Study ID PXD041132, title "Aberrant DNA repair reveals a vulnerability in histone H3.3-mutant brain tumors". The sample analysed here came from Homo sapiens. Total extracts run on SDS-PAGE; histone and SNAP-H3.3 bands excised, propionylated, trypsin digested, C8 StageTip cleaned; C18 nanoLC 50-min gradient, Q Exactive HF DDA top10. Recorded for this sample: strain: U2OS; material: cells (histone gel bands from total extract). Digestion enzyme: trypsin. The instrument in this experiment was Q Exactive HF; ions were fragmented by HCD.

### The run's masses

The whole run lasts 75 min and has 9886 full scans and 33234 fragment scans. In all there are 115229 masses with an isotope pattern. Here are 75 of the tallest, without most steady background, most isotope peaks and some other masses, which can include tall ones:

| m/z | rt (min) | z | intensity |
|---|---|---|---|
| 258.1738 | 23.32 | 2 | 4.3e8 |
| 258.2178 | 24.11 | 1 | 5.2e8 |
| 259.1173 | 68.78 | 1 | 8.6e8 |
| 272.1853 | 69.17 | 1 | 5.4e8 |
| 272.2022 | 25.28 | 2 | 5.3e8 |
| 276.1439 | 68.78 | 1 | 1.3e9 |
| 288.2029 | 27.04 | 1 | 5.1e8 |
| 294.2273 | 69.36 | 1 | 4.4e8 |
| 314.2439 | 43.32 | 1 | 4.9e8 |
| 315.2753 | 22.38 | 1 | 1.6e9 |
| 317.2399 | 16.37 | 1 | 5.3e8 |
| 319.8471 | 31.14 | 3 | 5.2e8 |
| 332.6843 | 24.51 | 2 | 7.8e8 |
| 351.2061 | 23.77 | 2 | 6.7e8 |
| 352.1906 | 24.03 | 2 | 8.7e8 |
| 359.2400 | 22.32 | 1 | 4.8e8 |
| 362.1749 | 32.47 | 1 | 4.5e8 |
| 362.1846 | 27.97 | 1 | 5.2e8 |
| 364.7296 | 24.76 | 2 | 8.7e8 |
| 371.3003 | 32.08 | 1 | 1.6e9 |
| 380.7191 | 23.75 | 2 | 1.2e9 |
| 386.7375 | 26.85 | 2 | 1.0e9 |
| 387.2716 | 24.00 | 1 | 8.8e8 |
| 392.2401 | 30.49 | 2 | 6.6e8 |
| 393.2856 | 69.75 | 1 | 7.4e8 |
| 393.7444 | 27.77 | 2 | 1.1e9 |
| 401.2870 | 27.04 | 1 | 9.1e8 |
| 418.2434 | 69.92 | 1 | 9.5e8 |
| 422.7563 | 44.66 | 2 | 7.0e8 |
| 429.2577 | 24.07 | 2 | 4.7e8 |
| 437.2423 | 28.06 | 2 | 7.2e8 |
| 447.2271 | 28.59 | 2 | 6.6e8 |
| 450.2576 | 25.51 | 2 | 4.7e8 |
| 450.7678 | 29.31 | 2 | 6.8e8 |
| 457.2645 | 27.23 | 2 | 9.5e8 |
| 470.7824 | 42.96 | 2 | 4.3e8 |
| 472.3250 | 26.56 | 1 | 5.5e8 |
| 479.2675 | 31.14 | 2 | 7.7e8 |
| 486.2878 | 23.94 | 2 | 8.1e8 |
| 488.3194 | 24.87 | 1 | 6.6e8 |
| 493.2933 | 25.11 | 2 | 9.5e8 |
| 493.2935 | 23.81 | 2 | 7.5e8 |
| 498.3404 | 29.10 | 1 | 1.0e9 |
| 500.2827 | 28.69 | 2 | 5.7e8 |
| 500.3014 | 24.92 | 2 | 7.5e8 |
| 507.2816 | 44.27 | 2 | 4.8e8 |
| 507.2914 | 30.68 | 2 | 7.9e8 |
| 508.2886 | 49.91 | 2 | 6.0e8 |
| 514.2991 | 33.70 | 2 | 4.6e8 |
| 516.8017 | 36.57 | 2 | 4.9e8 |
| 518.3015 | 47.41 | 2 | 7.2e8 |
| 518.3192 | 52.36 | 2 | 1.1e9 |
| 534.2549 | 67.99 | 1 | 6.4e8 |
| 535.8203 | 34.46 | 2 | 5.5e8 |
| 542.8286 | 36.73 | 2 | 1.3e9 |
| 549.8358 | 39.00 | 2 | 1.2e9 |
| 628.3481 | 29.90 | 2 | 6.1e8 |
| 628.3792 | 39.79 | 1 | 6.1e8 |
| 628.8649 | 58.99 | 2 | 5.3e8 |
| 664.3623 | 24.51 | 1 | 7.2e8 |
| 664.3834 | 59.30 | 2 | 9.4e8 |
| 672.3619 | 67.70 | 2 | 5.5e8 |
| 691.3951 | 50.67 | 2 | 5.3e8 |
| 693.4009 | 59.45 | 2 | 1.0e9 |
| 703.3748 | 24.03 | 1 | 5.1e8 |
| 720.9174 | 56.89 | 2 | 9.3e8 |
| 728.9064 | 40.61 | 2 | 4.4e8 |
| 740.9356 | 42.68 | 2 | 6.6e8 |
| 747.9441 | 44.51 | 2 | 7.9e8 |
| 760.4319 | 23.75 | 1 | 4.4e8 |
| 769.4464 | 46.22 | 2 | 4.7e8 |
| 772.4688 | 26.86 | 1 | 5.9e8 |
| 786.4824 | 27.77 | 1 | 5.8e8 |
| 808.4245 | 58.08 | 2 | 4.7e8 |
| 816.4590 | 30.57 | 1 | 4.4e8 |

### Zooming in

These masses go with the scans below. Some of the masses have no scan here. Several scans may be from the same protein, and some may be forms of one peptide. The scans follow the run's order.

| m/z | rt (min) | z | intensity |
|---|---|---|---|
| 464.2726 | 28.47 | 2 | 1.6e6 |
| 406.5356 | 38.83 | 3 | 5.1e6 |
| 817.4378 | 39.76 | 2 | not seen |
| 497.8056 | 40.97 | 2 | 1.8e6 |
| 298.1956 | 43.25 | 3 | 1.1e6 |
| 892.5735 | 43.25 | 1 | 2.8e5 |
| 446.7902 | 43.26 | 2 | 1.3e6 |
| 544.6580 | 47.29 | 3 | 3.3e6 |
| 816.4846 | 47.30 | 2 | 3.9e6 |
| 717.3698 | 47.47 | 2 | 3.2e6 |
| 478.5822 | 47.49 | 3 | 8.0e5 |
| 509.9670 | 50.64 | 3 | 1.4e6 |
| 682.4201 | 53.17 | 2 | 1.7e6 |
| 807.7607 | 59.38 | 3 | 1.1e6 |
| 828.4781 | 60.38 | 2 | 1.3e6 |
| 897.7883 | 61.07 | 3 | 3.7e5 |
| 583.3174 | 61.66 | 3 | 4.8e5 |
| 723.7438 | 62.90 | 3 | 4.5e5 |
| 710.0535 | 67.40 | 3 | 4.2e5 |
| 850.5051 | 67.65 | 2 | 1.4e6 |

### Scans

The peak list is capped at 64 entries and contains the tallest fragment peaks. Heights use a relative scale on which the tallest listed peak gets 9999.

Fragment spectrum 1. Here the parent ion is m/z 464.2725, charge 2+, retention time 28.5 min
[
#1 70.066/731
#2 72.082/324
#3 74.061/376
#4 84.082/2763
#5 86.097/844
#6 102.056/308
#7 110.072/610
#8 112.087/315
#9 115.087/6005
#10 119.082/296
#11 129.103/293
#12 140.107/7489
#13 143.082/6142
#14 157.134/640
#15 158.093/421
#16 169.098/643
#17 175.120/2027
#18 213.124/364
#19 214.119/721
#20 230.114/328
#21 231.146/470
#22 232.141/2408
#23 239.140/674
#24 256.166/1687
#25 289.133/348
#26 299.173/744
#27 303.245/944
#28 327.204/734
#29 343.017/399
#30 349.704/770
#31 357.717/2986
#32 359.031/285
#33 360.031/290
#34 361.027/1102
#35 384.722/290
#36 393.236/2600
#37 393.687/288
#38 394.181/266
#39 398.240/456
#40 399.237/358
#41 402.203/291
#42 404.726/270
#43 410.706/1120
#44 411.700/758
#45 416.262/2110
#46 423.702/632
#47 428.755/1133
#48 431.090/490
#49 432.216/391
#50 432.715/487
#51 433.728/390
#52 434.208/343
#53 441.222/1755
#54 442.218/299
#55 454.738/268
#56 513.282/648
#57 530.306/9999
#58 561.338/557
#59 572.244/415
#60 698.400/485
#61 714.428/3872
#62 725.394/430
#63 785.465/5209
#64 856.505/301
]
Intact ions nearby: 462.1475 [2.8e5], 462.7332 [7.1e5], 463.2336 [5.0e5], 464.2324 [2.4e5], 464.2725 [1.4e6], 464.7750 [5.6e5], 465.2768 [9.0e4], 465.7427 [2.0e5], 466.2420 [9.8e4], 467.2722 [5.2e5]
Proposed sequence: AAAK[Propionyl]NK[Propionyl]GR
Estimated probability: 90%
Close rivals: n/a
Assigned peaks: 112.087 imm R-NH3 | 115.087 a2 | 143.082 b2 | 158.093 y1-NH3 | 175.120 y1 | 214.119 b3 | 232.141 y2 | 256.166 int AK[Propionyl] | 299.173 int K[Propionyl]N | 327.204 int AAK[Propionyl] | 357.717 y5(2+) | 384.722 y6-NH3(2+) | 393.236 y6(2+) | 398.240 b4 | 399.237 y3-NH3 | 416.262 y3 | 428.755 y7(2+) | 513.282 y4-NH3 | 530.306 y4 | 714.428 y5 | 785.465 y6 | 856.505 y7

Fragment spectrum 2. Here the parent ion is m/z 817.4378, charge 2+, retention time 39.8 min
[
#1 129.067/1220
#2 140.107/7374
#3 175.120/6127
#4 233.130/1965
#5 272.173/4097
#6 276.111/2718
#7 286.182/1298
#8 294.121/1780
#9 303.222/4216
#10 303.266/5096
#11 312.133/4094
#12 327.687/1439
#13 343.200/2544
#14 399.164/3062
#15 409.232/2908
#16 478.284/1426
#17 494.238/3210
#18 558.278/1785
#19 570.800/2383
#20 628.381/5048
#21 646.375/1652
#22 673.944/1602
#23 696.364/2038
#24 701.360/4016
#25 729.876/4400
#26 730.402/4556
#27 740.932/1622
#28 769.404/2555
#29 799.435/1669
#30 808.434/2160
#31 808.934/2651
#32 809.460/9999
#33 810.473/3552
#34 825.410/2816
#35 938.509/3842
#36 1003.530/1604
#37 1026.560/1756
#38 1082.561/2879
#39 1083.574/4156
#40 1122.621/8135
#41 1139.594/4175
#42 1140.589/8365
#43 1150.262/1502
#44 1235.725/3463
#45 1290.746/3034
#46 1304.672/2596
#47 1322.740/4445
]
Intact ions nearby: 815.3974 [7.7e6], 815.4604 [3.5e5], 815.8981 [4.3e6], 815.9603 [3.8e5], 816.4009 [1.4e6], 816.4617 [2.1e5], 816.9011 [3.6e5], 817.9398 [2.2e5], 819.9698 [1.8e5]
Proposed sequence: SSHSIK[Propionyl]EPVSTLHR
Estimated probability: 90%
Close rivals: n/a
Assigned peaks: 175.120 y1 | 294.121 b3-H2O | 312.133 b3 | 399.164 b4 | 494.238 b5-H2O | 696.364 b6 | 730.402 y12(2+) | 808.434 parent-H2O(2+) | 808.934 parent-NH3(2+) | 809.460 y7 | 825.410 b7 | 938.509 y8 | 1003.530 b9-H2O | 1122.621 y9 | 1235.725 y10 | 1304.672 b12-H2O | 1322.740 y11

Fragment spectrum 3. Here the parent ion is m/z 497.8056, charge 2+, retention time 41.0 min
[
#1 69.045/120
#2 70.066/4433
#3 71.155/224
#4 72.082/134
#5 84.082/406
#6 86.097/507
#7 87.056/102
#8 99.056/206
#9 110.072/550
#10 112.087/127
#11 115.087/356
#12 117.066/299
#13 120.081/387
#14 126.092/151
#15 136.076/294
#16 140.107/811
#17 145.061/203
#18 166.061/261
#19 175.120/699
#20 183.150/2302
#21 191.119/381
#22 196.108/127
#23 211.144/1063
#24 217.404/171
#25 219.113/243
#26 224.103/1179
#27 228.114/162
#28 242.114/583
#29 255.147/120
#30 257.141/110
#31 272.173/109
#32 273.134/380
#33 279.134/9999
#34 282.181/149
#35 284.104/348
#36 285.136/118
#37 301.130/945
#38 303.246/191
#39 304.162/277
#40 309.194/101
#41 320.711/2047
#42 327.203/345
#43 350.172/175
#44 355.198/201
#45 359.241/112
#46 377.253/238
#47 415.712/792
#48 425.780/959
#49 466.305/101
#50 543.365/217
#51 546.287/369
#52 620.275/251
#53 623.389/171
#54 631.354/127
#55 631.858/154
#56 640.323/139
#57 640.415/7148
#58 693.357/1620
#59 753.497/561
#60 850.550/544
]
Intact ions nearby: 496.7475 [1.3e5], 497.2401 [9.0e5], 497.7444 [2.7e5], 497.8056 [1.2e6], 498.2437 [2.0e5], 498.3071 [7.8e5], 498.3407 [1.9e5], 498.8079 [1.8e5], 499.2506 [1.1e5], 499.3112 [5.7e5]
Proposed sequence: GSPLPK[Propionyl]K[Propionyl]R
Estimated probability: 90%
Close rivals: n/a
Assigned peaks: 70.066 imm P | 86.097 imm L/I | 112.087 imm R-NH3 | 117.066 a2 | 145.061 b2 | 175.120 y1 | 183.150 int PL-CO | 211.144 int PL | 224.103 b3-H2O | 242.114 b3 | 282.181 int PK[Propionyl] | 320.711 y4(2+) | 327.203 a4 | 355.198 b4 | 359.241 y2 | 377.253 y5(2+) | 425.780 y6(2+) | 466.305 int PK[Propionyl]K[Propionyl] | 543.365 y3 | 623.389 y4-NH3 | 640.415 y4 | 753.497 y5 | 850.550 y6

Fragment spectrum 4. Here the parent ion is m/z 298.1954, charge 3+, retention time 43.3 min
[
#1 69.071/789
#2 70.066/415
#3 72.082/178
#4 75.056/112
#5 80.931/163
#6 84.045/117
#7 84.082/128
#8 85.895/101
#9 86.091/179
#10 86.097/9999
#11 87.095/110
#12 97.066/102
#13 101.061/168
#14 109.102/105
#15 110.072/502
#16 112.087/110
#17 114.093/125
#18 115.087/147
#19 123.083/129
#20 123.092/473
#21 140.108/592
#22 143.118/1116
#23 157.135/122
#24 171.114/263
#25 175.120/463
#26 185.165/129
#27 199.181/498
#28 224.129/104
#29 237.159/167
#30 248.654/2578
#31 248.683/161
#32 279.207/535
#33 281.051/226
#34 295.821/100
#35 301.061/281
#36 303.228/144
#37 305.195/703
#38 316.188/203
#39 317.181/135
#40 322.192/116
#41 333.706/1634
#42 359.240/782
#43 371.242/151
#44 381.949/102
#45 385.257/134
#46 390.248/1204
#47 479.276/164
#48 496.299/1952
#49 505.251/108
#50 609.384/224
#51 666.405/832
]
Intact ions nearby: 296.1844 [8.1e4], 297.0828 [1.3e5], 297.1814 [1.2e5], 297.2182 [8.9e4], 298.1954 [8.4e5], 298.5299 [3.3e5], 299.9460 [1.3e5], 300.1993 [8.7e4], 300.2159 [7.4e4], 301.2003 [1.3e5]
Proposed sequence: ILGIHK[Propionyl]R
Estimated probability: 90%
Close rivals: n/a
Assigned peaks: 86.097 imm L/I | 110.072 imm H | 112.087 imm R-NH3 | 143.118 int LG-CO | 171.114 int LG | 175.120 y1 | 199.181 a2 | 248.654 y3(2+) | 305.195 y4(2+) | 333.706 y5(2+) | 359.240 y2 | 390.248 y6(2+) | 479.276 y3-NH3 | 496.299 y3 | 609.384 y4 | 666.405 y5

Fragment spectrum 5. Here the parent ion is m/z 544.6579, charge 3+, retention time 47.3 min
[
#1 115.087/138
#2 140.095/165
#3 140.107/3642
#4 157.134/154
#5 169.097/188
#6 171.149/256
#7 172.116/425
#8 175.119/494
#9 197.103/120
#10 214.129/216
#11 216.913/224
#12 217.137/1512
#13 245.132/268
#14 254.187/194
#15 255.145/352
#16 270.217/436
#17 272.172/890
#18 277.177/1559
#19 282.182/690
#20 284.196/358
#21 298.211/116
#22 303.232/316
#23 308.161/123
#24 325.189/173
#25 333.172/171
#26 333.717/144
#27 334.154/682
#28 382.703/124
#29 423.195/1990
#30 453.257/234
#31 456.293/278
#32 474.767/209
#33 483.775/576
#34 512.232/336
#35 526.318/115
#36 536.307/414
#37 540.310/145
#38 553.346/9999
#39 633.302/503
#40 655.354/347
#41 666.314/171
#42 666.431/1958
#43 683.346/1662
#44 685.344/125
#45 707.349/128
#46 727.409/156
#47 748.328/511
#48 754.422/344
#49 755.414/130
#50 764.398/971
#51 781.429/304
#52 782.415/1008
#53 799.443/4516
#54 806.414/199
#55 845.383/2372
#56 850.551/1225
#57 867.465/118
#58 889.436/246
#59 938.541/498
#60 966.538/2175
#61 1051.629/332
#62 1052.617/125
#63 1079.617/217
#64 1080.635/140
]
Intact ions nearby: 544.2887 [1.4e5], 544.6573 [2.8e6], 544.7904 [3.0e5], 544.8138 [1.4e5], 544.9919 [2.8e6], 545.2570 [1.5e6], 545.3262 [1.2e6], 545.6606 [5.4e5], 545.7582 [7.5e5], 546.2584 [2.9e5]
Proposed sequence: GRPAATEVK[Propionyl]IPK[Propionyl]PR
Estimated probability: 90%
Close rivals: n/a
Assigned peaks: 169.097 int PA | 175.119 y1 | 197.103 b2-NH3 | 214.129 b2 | 254.187 int PK[Propionyl]-CO | 255.145 y2-NH3 | 270.217 int K[Propionyl]I-CO | 272.172 y2 | 277.177 y4(2+) | 282.182 int PK[Propionyl] | 284.196 int VK[Propionyl] | 298.211 int K[Propionyl]I | 333.172 b7-H2O(2+) | 333.717 y5(2+) | 382.703 b8-H2O(2+) | 453.257 b5 | 456.293 y3 | 474.767 b9-H2O(2+) | 483.775 b9(2+) | 540.310 b10(2+) | 553.346 y4 | 655.354 a7 | 666.314 b7-NH3 | 666.431 y5 | 683.346 b7 | 754.422 a8 | 764.398 b8-H2O | 782.415 b8 | 850.551 y6 | 938.541 a9 | 966.538 b9 | 1051.629 a10 | 1079.617 b10

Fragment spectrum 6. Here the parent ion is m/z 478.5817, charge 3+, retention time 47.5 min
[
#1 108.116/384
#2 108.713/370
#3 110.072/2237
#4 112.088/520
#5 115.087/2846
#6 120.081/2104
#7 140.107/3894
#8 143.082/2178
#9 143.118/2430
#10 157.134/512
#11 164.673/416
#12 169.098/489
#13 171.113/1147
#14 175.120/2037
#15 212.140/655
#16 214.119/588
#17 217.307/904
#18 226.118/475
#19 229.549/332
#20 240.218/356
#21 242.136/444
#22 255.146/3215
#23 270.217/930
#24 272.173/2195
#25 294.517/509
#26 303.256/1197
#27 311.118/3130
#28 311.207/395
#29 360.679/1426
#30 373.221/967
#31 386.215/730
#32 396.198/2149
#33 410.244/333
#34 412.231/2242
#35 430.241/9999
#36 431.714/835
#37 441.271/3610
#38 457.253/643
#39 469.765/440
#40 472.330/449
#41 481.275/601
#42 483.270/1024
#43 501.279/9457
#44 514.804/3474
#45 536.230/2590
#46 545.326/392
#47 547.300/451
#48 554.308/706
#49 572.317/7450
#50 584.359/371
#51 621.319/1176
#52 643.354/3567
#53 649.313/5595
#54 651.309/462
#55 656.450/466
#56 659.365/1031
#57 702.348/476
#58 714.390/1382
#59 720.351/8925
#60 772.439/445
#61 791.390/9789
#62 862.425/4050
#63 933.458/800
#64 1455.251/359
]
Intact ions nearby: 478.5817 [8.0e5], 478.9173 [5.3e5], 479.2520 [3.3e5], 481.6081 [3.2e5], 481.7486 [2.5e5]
Proposed sequence: [Acetyl]-MHPAGLAAAAAGTPR
Estimated probability: 99%
Close rivals: n/a
Assigned peaks: 110.072 imm H | 112.088 imm R-NH3 | 115.087 int AA-CO | 143.082 int AA | 143.118 int GL-CO | 169.098 int PA | 171.113 int GL | 175.120 y1 | 214.119 int AAA | 226.118 int PAG | 242.136 y5-H2O(2+) | 255.146 y2-NH3 | 272.173 y2 | 311.118 b2 | 360.679 b7(2+) | 373.221 y3 | 396.198 b8(2+) | 410.244 int PAGLA | 412.231 y4-H2O | 430.241 y4 | 431.714 b9(2+) | 481.275 int PAGLAA | 483.270 y5-H2O | 501.279 y5 | 536.230 b5 | 554.308 y6-H2O | 572.317 y6 | 621.319 a6 | 643.354 y7 | 649.313 b6 | 714.390 y8 | 720.351 b7 | 791.390 b8 | 862.425 b9 | 933.458 b10

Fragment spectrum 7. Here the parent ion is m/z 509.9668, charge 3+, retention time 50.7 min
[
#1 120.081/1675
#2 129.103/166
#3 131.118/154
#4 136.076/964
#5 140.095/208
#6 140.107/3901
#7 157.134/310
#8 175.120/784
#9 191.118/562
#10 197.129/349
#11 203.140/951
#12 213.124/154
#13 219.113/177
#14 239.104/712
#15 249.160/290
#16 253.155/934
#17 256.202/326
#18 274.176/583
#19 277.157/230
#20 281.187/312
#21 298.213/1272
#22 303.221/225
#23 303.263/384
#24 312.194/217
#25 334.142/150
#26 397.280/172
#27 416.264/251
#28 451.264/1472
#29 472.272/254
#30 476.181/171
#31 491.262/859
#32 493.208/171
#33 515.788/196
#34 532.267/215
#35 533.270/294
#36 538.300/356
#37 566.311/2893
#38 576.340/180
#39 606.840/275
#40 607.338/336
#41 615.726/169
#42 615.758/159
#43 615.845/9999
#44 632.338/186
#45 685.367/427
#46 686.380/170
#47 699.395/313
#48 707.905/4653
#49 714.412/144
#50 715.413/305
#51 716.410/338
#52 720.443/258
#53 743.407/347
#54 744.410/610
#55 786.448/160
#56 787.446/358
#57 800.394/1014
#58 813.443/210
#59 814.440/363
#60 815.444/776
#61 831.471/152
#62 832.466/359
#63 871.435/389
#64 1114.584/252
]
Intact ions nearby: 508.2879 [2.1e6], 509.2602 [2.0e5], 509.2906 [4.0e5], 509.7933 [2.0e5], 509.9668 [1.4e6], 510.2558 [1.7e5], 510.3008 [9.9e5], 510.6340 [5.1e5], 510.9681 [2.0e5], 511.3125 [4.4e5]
Proposed sequence: LK[Propionyl]VTELRSELQR
Estimated probability: 90%
Close rivals: n/a
Assigned peaks: 175.120 y1 | 281.187 b2-NH3 | 298.213 b2 | 397.280 b3 | 416.264 y3 | 451.264 y7(2+) | 472.272 y11(3+) | 515.788 y8(2+) | 566.311 y9(2+) | 606.840 y10-H2O(2+) | 607.338 y10-NH3(2+) | 615.845 y10(2+) | 632.338 y5 | 699.395 y11-NH3(2+) | 707.905 y11(2+) | 1114.584 y9-NH3

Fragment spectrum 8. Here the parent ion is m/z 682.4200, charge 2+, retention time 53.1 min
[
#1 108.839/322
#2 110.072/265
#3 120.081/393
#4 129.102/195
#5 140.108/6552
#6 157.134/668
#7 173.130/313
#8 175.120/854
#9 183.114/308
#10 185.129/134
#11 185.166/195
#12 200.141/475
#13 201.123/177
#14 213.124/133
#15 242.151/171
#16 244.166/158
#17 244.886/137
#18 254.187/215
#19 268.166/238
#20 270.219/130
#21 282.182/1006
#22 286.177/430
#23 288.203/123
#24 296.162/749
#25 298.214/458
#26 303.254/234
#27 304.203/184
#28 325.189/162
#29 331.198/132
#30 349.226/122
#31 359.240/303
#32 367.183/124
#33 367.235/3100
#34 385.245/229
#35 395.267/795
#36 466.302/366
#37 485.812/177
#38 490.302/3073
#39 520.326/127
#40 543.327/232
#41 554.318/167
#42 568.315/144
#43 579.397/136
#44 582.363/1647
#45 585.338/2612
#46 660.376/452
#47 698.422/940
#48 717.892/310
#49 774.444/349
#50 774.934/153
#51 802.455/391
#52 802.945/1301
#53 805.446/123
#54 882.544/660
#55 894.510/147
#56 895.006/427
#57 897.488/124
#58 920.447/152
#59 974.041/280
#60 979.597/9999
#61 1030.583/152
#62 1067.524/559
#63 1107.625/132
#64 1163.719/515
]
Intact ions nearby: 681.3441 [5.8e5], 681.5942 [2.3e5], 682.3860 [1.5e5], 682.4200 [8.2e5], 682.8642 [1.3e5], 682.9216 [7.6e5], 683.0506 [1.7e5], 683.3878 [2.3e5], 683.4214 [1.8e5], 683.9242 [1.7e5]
Proposed sequence: VTK[Propionyl]PK[Propionyl]IPEAIR
Estimated probability: 90%
Close rivals: n/a
Assigned peaks: 157.134 int AI-CO | 173.130 a2 | 175.120 y1 | 183.114 b2-H2O | 185.129 int AI | 201.123 b2 | 254.187 int K[Propionyl]P-CO | 268.166 int TK[Propionyl]-H2O | 270.219 int K[Propionyl]I-CO | 282.182 int K[Propionyl]P | 286.177 int TK[Propionyl] | 288.203 y2 | 298.214 int K[Propionyl]I | 359.240 y3 | 367.235 b3-H2O | 385.245 b3 | 395.267 int PK[Propionyl]I | 466.302 int K[Propionyl]PK[Propionyl] | 490.302 y8(2+) | 568.315 y5-NH3 | 582.363 y9(2+) | 585.338 y5 | 698.422 y6 | 882.544 y7 | 979.597 y8 | 1163.719 y9

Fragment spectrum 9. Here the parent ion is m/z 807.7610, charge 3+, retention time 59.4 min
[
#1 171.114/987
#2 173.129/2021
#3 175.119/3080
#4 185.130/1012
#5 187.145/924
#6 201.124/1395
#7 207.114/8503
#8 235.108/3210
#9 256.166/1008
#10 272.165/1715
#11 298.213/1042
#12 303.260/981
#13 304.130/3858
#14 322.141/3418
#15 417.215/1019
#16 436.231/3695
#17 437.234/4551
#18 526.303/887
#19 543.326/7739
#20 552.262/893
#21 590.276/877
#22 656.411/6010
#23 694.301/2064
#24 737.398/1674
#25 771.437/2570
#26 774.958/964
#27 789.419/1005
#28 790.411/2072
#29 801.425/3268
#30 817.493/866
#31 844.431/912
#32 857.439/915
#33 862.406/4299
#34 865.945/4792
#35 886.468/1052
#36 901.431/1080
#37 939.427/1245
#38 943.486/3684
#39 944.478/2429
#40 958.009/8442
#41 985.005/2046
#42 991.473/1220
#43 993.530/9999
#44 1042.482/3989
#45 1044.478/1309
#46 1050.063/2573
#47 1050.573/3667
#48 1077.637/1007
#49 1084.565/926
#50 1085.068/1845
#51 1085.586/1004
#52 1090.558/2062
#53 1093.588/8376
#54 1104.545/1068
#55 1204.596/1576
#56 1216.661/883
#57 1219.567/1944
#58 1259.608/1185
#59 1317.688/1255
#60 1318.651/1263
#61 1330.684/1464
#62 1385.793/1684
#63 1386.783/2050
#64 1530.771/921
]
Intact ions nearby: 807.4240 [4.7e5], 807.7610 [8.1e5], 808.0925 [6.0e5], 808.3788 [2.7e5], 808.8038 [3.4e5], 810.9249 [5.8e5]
Proposed sequence: AYSLAK[Propionyl]EQRLNFGDDIPSALR isolated at M+1
Estimated probability: 90%
Close rivals: n/a
Assigned peaks: 173.129 int SL-CO | 175.119 y1 | 185.130 int LA | 201.124 int SL | 207.114 a2 | 235.108 b2 | 256.166 int AK[Propionyl] | 272.165 y5(2+) | 304.130 b3-H2O | 322.141 b3 | 417.215 b4-H2O | 526.303 y5-NH3 | 543.326 y5 | 656.411 y6 | 737.398 y13(2+) | 771.437 y7 | 801.425 y14(2+) | 857.439 y15-NH3(2+) | 865.945 y15(2+) | 886.468 y8 | 943.486 y9 | 958.009 y16(2+) | 985.005 y17-NH3(2+) | 993.530 y17(2+) | 1050.063 y18(2+) | 1050.573 y18(2+) 13C | 1084.565 y19-H2O(2+) | 1085.068 y19-NH3(2+) | 1085.586 b9-H2O | 1090.558 y10 | 1093.588 y19(2+) | 1204.596 y11 | 1216.661 b10 | 1317.688 y12

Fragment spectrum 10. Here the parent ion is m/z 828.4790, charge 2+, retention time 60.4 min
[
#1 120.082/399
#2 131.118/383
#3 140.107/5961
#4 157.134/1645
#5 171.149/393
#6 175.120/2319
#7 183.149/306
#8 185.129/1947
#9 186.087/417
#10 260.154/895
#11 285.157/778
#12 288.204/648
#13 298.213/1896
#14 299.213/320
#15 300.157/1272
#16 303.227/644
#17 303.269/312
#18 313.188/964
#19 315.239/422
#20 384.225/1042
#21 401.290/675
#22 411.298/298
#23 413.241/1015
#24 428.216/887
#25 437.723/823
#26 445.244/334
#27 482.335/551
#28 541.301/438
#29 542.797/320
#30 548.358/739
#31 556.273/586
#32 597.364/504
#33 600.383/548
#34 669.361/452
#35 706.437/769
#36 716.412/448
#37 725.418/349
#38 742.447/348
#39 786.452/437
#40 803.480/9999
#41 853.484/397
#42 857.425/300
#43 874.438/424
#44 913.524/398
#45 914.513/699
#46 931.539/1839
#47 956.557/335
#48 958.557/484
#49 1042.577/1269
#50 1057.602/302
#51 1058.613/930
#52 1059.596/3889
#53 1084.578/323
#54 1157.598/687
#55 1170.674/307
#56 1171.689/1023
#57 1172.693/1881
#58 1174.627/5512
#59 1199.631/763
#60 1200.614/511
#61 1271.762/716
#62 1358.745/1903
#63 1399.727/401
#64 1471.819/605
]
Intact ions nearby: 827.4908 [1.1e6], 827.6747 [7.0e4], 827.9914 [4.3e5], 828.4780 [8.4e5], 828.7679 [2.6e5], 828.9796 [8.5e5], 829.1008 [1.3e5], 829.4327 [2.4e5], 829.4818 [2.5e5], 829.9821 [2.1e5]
Proposed sequence: ALLK[Propionyl]DQQPGTFLLR
Estimated probability: 90%
Close rivals: n/a
Assigned peaks: 120.082 imm F | 157.134 a2 | 175.120 y1 | 185.129 b2 | 288.204 y2 | 298.213 b3 | 300.157 int K[Propionyl]D | 401.290 y3 | 411.298 int LLK[Propionyl] | 413.241 int LK[Propionyl]D | 428.216 int K[Propionyl]DQ | 482.335 b4 | 541.301 int LK[Propionyl]DQ | 548.358 y4 | 556.273 int K[Propionyl]DQQ | 597.364 b5 | 725.418 b6 | 786.452 y7-NH3 | 803.480 y7 | 853.484 b7 | 913.524 y8-H2O | 914.513 y8-NH3 | 931.539 y8 | 1042.577 y9-NH3 | 1059.596 y9 | 1157.598 y10-NH3 | 1174.627 y10 | 1358.745 y11 | 1471.819 y12

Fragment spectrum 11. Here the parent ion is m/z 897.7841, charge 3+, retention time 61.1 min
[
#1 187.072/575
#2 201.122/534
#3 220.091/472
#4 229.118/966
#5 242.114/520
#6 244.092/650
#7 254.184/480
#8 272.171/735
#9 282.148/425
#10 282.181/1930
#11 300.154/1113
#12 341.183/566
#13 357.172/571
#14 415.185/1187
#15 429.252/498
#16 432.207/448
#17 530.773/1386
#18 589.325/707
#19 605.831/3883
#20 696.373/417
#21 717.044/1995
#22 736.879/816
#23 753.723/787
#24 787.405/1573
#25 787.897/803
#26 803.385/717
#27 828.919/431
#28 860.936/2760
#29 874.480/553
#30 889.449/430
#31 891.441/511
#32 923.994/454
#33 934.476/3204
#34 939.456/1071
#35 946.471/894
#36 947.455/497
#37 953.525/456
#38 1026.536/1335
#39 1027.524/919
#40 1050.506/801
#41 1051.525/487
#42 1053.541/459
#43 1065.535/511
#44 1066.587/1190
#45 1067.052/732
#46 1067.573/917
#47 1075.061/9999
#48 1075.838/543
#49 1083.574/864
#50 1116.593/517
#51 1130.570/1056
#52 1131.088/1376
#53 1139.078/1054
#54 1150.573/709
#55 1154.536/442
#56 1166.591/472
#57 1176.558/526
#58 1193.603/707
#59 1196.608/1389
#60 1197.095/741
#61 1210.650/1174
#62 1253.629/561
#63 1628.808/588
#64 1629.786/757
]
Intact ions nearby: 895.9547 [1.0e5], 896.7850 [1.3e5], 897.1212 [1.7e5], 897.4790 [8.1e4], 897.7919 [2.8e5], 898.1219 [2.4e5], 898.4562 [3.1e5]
Proposed sequence: ADLDQPK[Propionyl]FFTFDSPAELPSRTPR
Estimated probability: 90%
Close rivals: n/a
Assigned peaks: 187.072 b2 | 201.122 int DL-CO | 229.118 int DL | 244.092 int DQ | 272.171 y2 | 282.148 b3-H2O | 282.181 int PK[Propionyl] | 300.154 b3 | 415.185 b4 | 429.252 int PK[Propionyl]F | 605.831 y11(2+) | 696.373 y6-NH3 | 736.879 y13(2+) | 787.405 y14(2+) | 860.936 y15(2+) | 934.476 y16(2+) | 1026.536 y17(2+) | 1075.061 y18(2+) | 1130.570 y19-NH3(2+) | 1139.078 y19(2+) | 1196.608 y20(2+) | 1210.650 y11

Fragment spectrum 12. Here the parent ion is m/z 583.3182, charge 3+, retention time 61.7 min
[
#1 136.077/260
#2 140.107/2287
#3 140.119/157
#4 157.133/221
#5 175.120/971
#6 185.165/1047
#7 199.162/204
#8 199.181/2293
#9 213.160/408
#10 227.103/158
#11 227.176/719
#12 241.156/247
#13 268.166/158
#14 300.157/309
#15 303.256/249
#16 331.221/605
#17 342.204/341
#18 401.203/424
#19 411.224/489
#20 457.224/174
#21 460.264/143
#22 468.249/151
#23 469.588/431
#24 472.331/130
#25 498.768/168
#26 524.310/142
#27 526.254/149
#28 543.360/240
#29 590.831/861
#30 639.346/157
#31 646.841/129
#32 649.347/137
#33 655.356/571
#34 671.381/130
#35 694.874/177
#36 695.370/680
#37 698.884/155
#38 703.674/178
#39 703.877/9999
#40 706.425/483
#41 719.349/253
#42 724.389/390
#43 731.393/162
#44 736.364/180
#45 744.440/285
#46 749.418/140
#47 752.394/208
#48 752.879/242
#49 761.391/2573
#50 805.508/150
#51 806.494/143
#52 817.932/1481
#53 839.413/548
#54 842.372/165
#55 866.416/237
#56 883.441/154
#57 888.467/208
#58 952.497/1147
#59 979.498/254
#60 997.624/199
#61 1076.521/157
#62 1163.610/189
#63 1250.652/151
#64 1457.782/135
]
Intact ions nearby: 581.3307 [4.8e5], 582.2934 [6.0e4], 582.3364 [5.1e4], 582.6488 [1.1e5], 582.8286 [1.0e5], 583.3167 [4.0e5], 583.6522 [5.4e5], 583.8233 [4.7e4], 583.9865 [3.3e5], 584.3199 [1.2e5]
Proposed sequence: ILDPEK[Propionyl]LFFEERR
Estimated probability: 90%
Close rivals: n/a
Assigned peaks: 175.120 y1 | 199.181 a2 | 227.103 int PE | 227.176 b2 | 331.221 y2 | 342.204 b3 | 411.224 int PEK[Propionyl] | 460.264 y3 | 469.588 y10(3+) | 498.768 y7(2+) | 524.310 int PEK[Propionyl]L | 526.254 int DPEK[Propionyl] | 590.831 y8(2+) | 646.841 y9-NH3(2+) | 655.356 y9(2+) | 671.381 int PEK[Propionyl]LF | 694.874 y10-H2O(2+) | 695.370 y10-NH3(2+) | 703.877 y10(2+) | 719.349 y5-NH3 | 752.879 y11-NH3(2+) | 761.391 y11(2+) | 817.932 y12(2+) | 866.416 y6-NH3 | 883.441 y6 | 979.498 y7-NH3

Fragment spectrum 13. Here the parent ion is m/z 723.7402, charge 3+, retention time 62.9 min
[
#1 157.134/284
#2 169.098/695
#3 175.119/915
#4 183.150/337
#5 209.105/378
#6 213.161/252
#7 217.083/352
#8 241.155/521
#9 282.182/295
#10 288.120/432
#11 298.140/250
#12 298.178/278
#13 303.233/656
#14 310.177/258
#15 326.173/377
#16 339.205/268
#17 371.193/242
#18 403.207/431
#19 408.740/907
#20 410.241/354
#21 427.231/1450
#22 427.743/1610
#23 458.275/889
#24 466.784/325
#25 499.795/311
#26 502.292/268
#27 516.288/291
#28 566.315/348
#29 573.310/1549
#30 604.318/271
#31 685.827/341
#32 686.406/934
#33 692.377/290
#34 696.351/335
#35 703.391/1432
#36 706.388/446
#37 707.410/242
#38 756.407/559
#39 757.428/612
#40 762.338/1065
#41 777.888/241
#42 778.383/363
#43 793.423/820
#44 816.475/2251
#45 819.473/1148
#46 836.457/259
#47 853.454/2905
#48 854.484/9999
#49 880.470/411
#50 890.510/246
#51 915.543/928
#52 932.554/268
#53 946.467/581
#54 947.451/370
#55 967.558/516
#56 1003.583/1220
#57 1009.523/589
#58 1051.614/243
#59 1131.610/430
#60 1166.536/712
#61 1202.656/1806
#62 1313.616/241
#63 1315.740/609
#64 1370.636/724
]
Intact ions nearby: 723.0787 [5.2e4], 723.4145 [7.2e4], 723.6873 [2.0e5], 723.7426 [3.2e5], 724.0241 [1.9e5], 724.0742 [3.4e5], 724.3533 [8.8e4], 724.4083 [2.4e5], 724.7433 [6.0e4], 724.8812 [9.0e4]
Proposed sequence: AHPQGLVLVTDAIPALGLGNGR
Estimated probability: 99%
Close rivals: n/a
Assigned peaks: 169.098 int PA | 175.119 y1 | 209.105 b2 | 213.161 int LV | 217.083 int TD | 282.182 int AIP | 288.120 int TDA | 339.205 int PALG | 403.207 y4 | 408.740 b8(2+) | 427.743 y9(2+) | 458.275 b9(2+) | 499.795 b10-H2O(2+) | 516.288 y5 | 566.315 b11(2+) | 573.310 y6 | 604.318 b6 | 686.406 y7 | 703.391 b7 | 757.428 y8 | 816.475 b8 | 854.484 y9 | 915.543 b9 | 932.554 y19(2+) | 967.558 y10 | 1131.610 b11 | 1202.656 b12 | 1315.740 b13

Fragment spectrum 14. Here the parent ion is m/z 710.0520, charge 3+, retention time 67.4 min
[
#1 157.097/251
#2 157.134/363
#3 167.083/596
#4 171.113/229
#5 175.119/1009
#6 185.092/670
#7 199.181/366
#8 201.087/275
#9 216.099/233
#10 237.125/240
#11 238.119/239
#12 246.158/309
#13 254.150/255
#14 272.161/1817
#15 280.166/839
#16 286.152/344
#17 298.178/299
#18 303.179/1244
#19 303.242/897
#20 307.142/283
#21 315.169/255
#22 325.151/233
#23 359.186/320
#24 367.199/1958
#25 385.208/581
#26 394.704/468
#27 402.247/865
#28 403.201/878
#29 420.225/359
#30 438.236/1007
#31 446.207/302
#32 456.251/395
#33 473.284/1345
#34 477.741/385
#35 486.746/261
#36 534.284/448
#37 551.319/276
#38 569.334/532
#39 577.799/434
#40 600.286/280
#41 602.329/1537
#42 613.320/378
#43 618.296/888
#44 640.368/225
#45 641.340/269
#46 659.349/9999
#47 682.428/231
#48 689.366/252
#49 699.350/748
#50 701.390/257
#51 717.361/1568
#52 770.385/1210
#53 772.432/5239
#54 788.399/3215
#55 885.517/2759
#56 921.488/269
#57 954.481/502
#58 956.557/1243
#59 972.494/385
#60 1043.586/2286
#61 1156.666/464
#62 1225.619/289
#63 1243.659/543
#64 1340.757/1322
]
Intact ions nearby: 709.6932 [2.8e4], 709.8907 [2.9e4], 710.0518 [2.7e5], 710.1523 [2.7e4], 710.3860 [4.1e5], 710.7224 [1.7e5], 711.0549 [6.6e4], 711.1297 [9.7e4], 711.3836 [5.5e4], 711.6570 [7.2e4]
Proposed sequence: SK[Propionyl]MSQVAPSLSALIGEAVGAR
Estimated probability: 90%
Close rivals: n/a
Assigned peaks: 157.097 int VG | 167.083 int PS-H2O | 171.113 int VA | 175.119 y1 | 185.092 int PS | 201.087 int EA | 216.099 int SQ | 246.158 y2 | 254.150 b2-H2O | 272.161 b2 | 280.166 int PSL-H2O | 286.152 y3-NH3 | 298.178 int PSL | 303.179 y3 | 315.169 int SQV | 359.186 b6(2+) | 385.208 int PSLS | 394.704 b7(2+) | 402.247 y4 | 403.201 b3 | 446.207 int MSQV | 473.284 y5 | 477.741 b9-H2O(2+) | 486.746 b9(2+) | 534.284 b10-H2O(2+) | 569.334 int PSLSAL | 577.799 b11-H2O(2+) | 600.286 b5-H2O | 602.329 y6 | 613.320 b12-H2O(2+) | 618.296 b5 | 641.340 y7-H2O | 659.349 y7 | 689.366 a6 | 699.350 b6-H2O | 717.361 b6 | 770.385 b7-H2O | 772.432 y8 | 788.399 b7 | 885.517 y9 | 954.481 b9-H2O | 956.557 y10 | 1043.586 y11 | 1156.666 y12 | 1225.619 b12-H2O | 1340.757 y14

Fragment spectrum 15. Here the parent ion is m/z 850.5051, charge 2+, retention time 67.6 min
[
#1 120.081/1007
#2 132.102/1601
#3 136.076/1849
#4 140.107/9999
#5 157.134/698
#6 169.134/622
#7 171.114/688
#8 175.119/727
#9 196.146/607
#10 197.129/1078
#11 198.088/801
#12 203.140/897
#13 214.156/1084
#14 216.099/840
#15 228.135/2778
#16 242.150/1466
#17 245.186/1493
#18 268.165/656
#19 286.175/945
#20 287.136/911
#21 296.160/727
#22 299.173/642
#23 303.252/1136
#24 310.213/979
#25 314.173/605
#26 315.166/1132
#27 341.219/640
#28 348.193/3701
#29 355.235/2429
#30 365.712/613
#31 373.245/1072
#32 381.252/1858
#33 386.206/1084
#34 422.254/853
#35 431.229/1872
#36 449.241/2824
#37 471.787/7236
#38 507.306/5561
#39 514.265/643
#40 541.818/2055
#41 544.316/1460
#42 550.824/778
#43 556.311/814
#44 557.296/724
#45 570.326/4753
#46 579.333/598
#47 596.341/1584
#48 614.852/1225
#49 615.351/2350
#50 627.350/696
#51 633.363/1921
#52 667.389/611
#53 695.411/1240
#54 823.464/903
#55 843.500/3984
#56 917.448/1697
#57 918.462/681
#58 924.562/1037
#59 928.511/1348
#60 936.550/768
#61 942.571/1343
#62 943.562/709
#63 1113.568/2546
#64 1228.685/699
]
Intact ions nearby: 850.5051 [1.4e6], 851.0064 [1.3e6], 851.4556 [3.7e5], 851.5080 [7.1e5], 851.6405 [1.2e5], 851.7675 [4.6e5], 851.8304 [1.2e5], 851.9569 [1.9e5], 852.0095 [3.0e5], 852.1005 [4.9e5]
Proposed sequence: YK[Propionyl]TIAPLVASGAVQLI
Estimated probability: 85%
Close rivals: n/a
Assigned peaks: 132.102 y1 | 136.076 imm Y | 171.114 int VA | 198.088 int ASG-H2O | 214.156 int QL-CO | 216.099 int ASG | 228.135 int VQ | 242.150 int QL | 245.186 y2 | 268.165 int K[Propionyl]T-H2O | 286.175 int K[Propionyl]T | 287.136 int ASGA | 299.173 int AVQ | 310.213 int PLV | 315.166 int VASG | 341.219 int VQL | 348.193 b2 | 355.235 y3-H2O | 373.245 y3 | 381.252 int APLV | 431.229 b3-H2O | 449.241 b3 | 471.787 b8(2+) | 507.306 b9(2+) | 541.818 b10-H2O(2+) | 544.316 b4-H2O | 550.824 b10(2+) | 570.326 b11-H2O(2+) | 579.333 b11(2+) | 614.852 b12(2+) | 615.351 b5-H2O | 633.363 b5 | 843.500 b7 | 924.562 b8-H2O | 942.571 b8

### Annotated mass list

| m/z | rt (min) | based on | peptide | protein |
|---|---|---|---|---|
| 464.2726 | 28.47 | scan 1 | AAAK[Propionyl]NK[Propionyl]GR | NOP56 |
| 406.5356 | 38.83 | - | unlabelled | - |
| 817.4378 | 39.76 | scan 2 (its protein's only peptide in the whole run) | SSHSIK[Propionyl]EPVSTLHR | PLEKHA3 (rests on one peptide) |
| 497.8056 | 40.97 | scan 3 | GSPLPK[Propionyl]K[Propionyl]R | DNTTIP1 |
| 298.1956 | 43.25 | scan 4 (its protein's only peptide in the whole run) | ILGIHK[Propionyl]R | PALS2 (rests on one peptide) |
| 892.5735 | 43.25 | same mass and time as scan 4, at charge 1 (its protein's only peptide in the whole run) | ILGIHK[Propionyl]R | PALS2 (rests on one peptide) |
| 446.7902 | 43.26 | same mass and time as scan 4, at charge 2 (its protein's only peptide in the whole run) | ILGIHK[Propionyl]R | PALS2 (rests on one peptide) |
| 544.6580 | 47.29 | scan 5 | GRPAATEVK[Propionyl]IPK[Propionyl]PR | PSIP1 |
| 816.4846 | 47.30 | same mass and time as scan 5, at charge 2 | GRPAATEVK[Propionyl]IPK[Propionyl]PR | PSIP1 |
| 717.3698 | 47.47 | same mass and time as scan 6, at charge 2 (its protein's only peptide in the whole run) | [Acetyl]-MHPAGLAAAAAGTPR | YIF1B (rests on one peptide) |
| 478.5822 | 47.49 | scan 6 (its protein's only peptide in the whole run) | [Acetyl]-MHPAGLAAAAAGTPR | YIF1B (rests on one peptide) |
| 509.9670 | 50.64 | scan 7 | LK[Propionyl]VTELRSELQR | HNRNPUL2 |
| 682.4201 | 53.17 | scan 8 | VTK[Propionyl]PK[Propionyl]IPEAIR | ERLIN1 |
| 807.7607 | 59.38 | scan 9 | AYSLAK[Propionyl]EQRLNFGDDIPSALR isolated at M+1 | STUB1 |
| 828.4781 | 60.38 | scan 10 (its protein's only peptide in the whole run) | ALLK[Propionyl]DQQPGTFLLR | STAT1 (rests on one peptide) |
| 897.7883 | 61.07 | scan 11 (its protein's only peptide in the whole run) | ADLDQPK[Propionyl]FFTFDSPAELPSRTPR | TOR4A (rests on one peptide) |
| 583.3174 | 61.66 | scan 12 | ILDPEK[Propionyl]LFFEERR | AMDHD2 |
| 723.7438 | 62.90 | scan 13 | AHPQGLVLVTDAIPALGLGNGR | AMDHD2 |
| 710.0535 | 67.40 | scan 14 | SK[Propionyl]MSQVAPSLSALIGEAVGAR | NOP56 |
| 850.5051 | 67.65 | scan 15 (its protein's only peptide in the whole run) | YK[Propionyl]TIAPLVASGAVQLI | GINS4 (rests on one peptide) |

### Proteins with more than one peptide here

- Scans 1 and 14: 2 peptides of Nucleolar protein 56 (NOP56, O00567). These scans cover residues 287-307 and 360-367 of its 594 residues.
- Scans 12 and 13: 2 peptides of N-acetylglucosamine-6-phosphate deacetylase (AMDHD2, Q9Y303). These scans cover residues 38-50 and 284-305 of its 409 residues.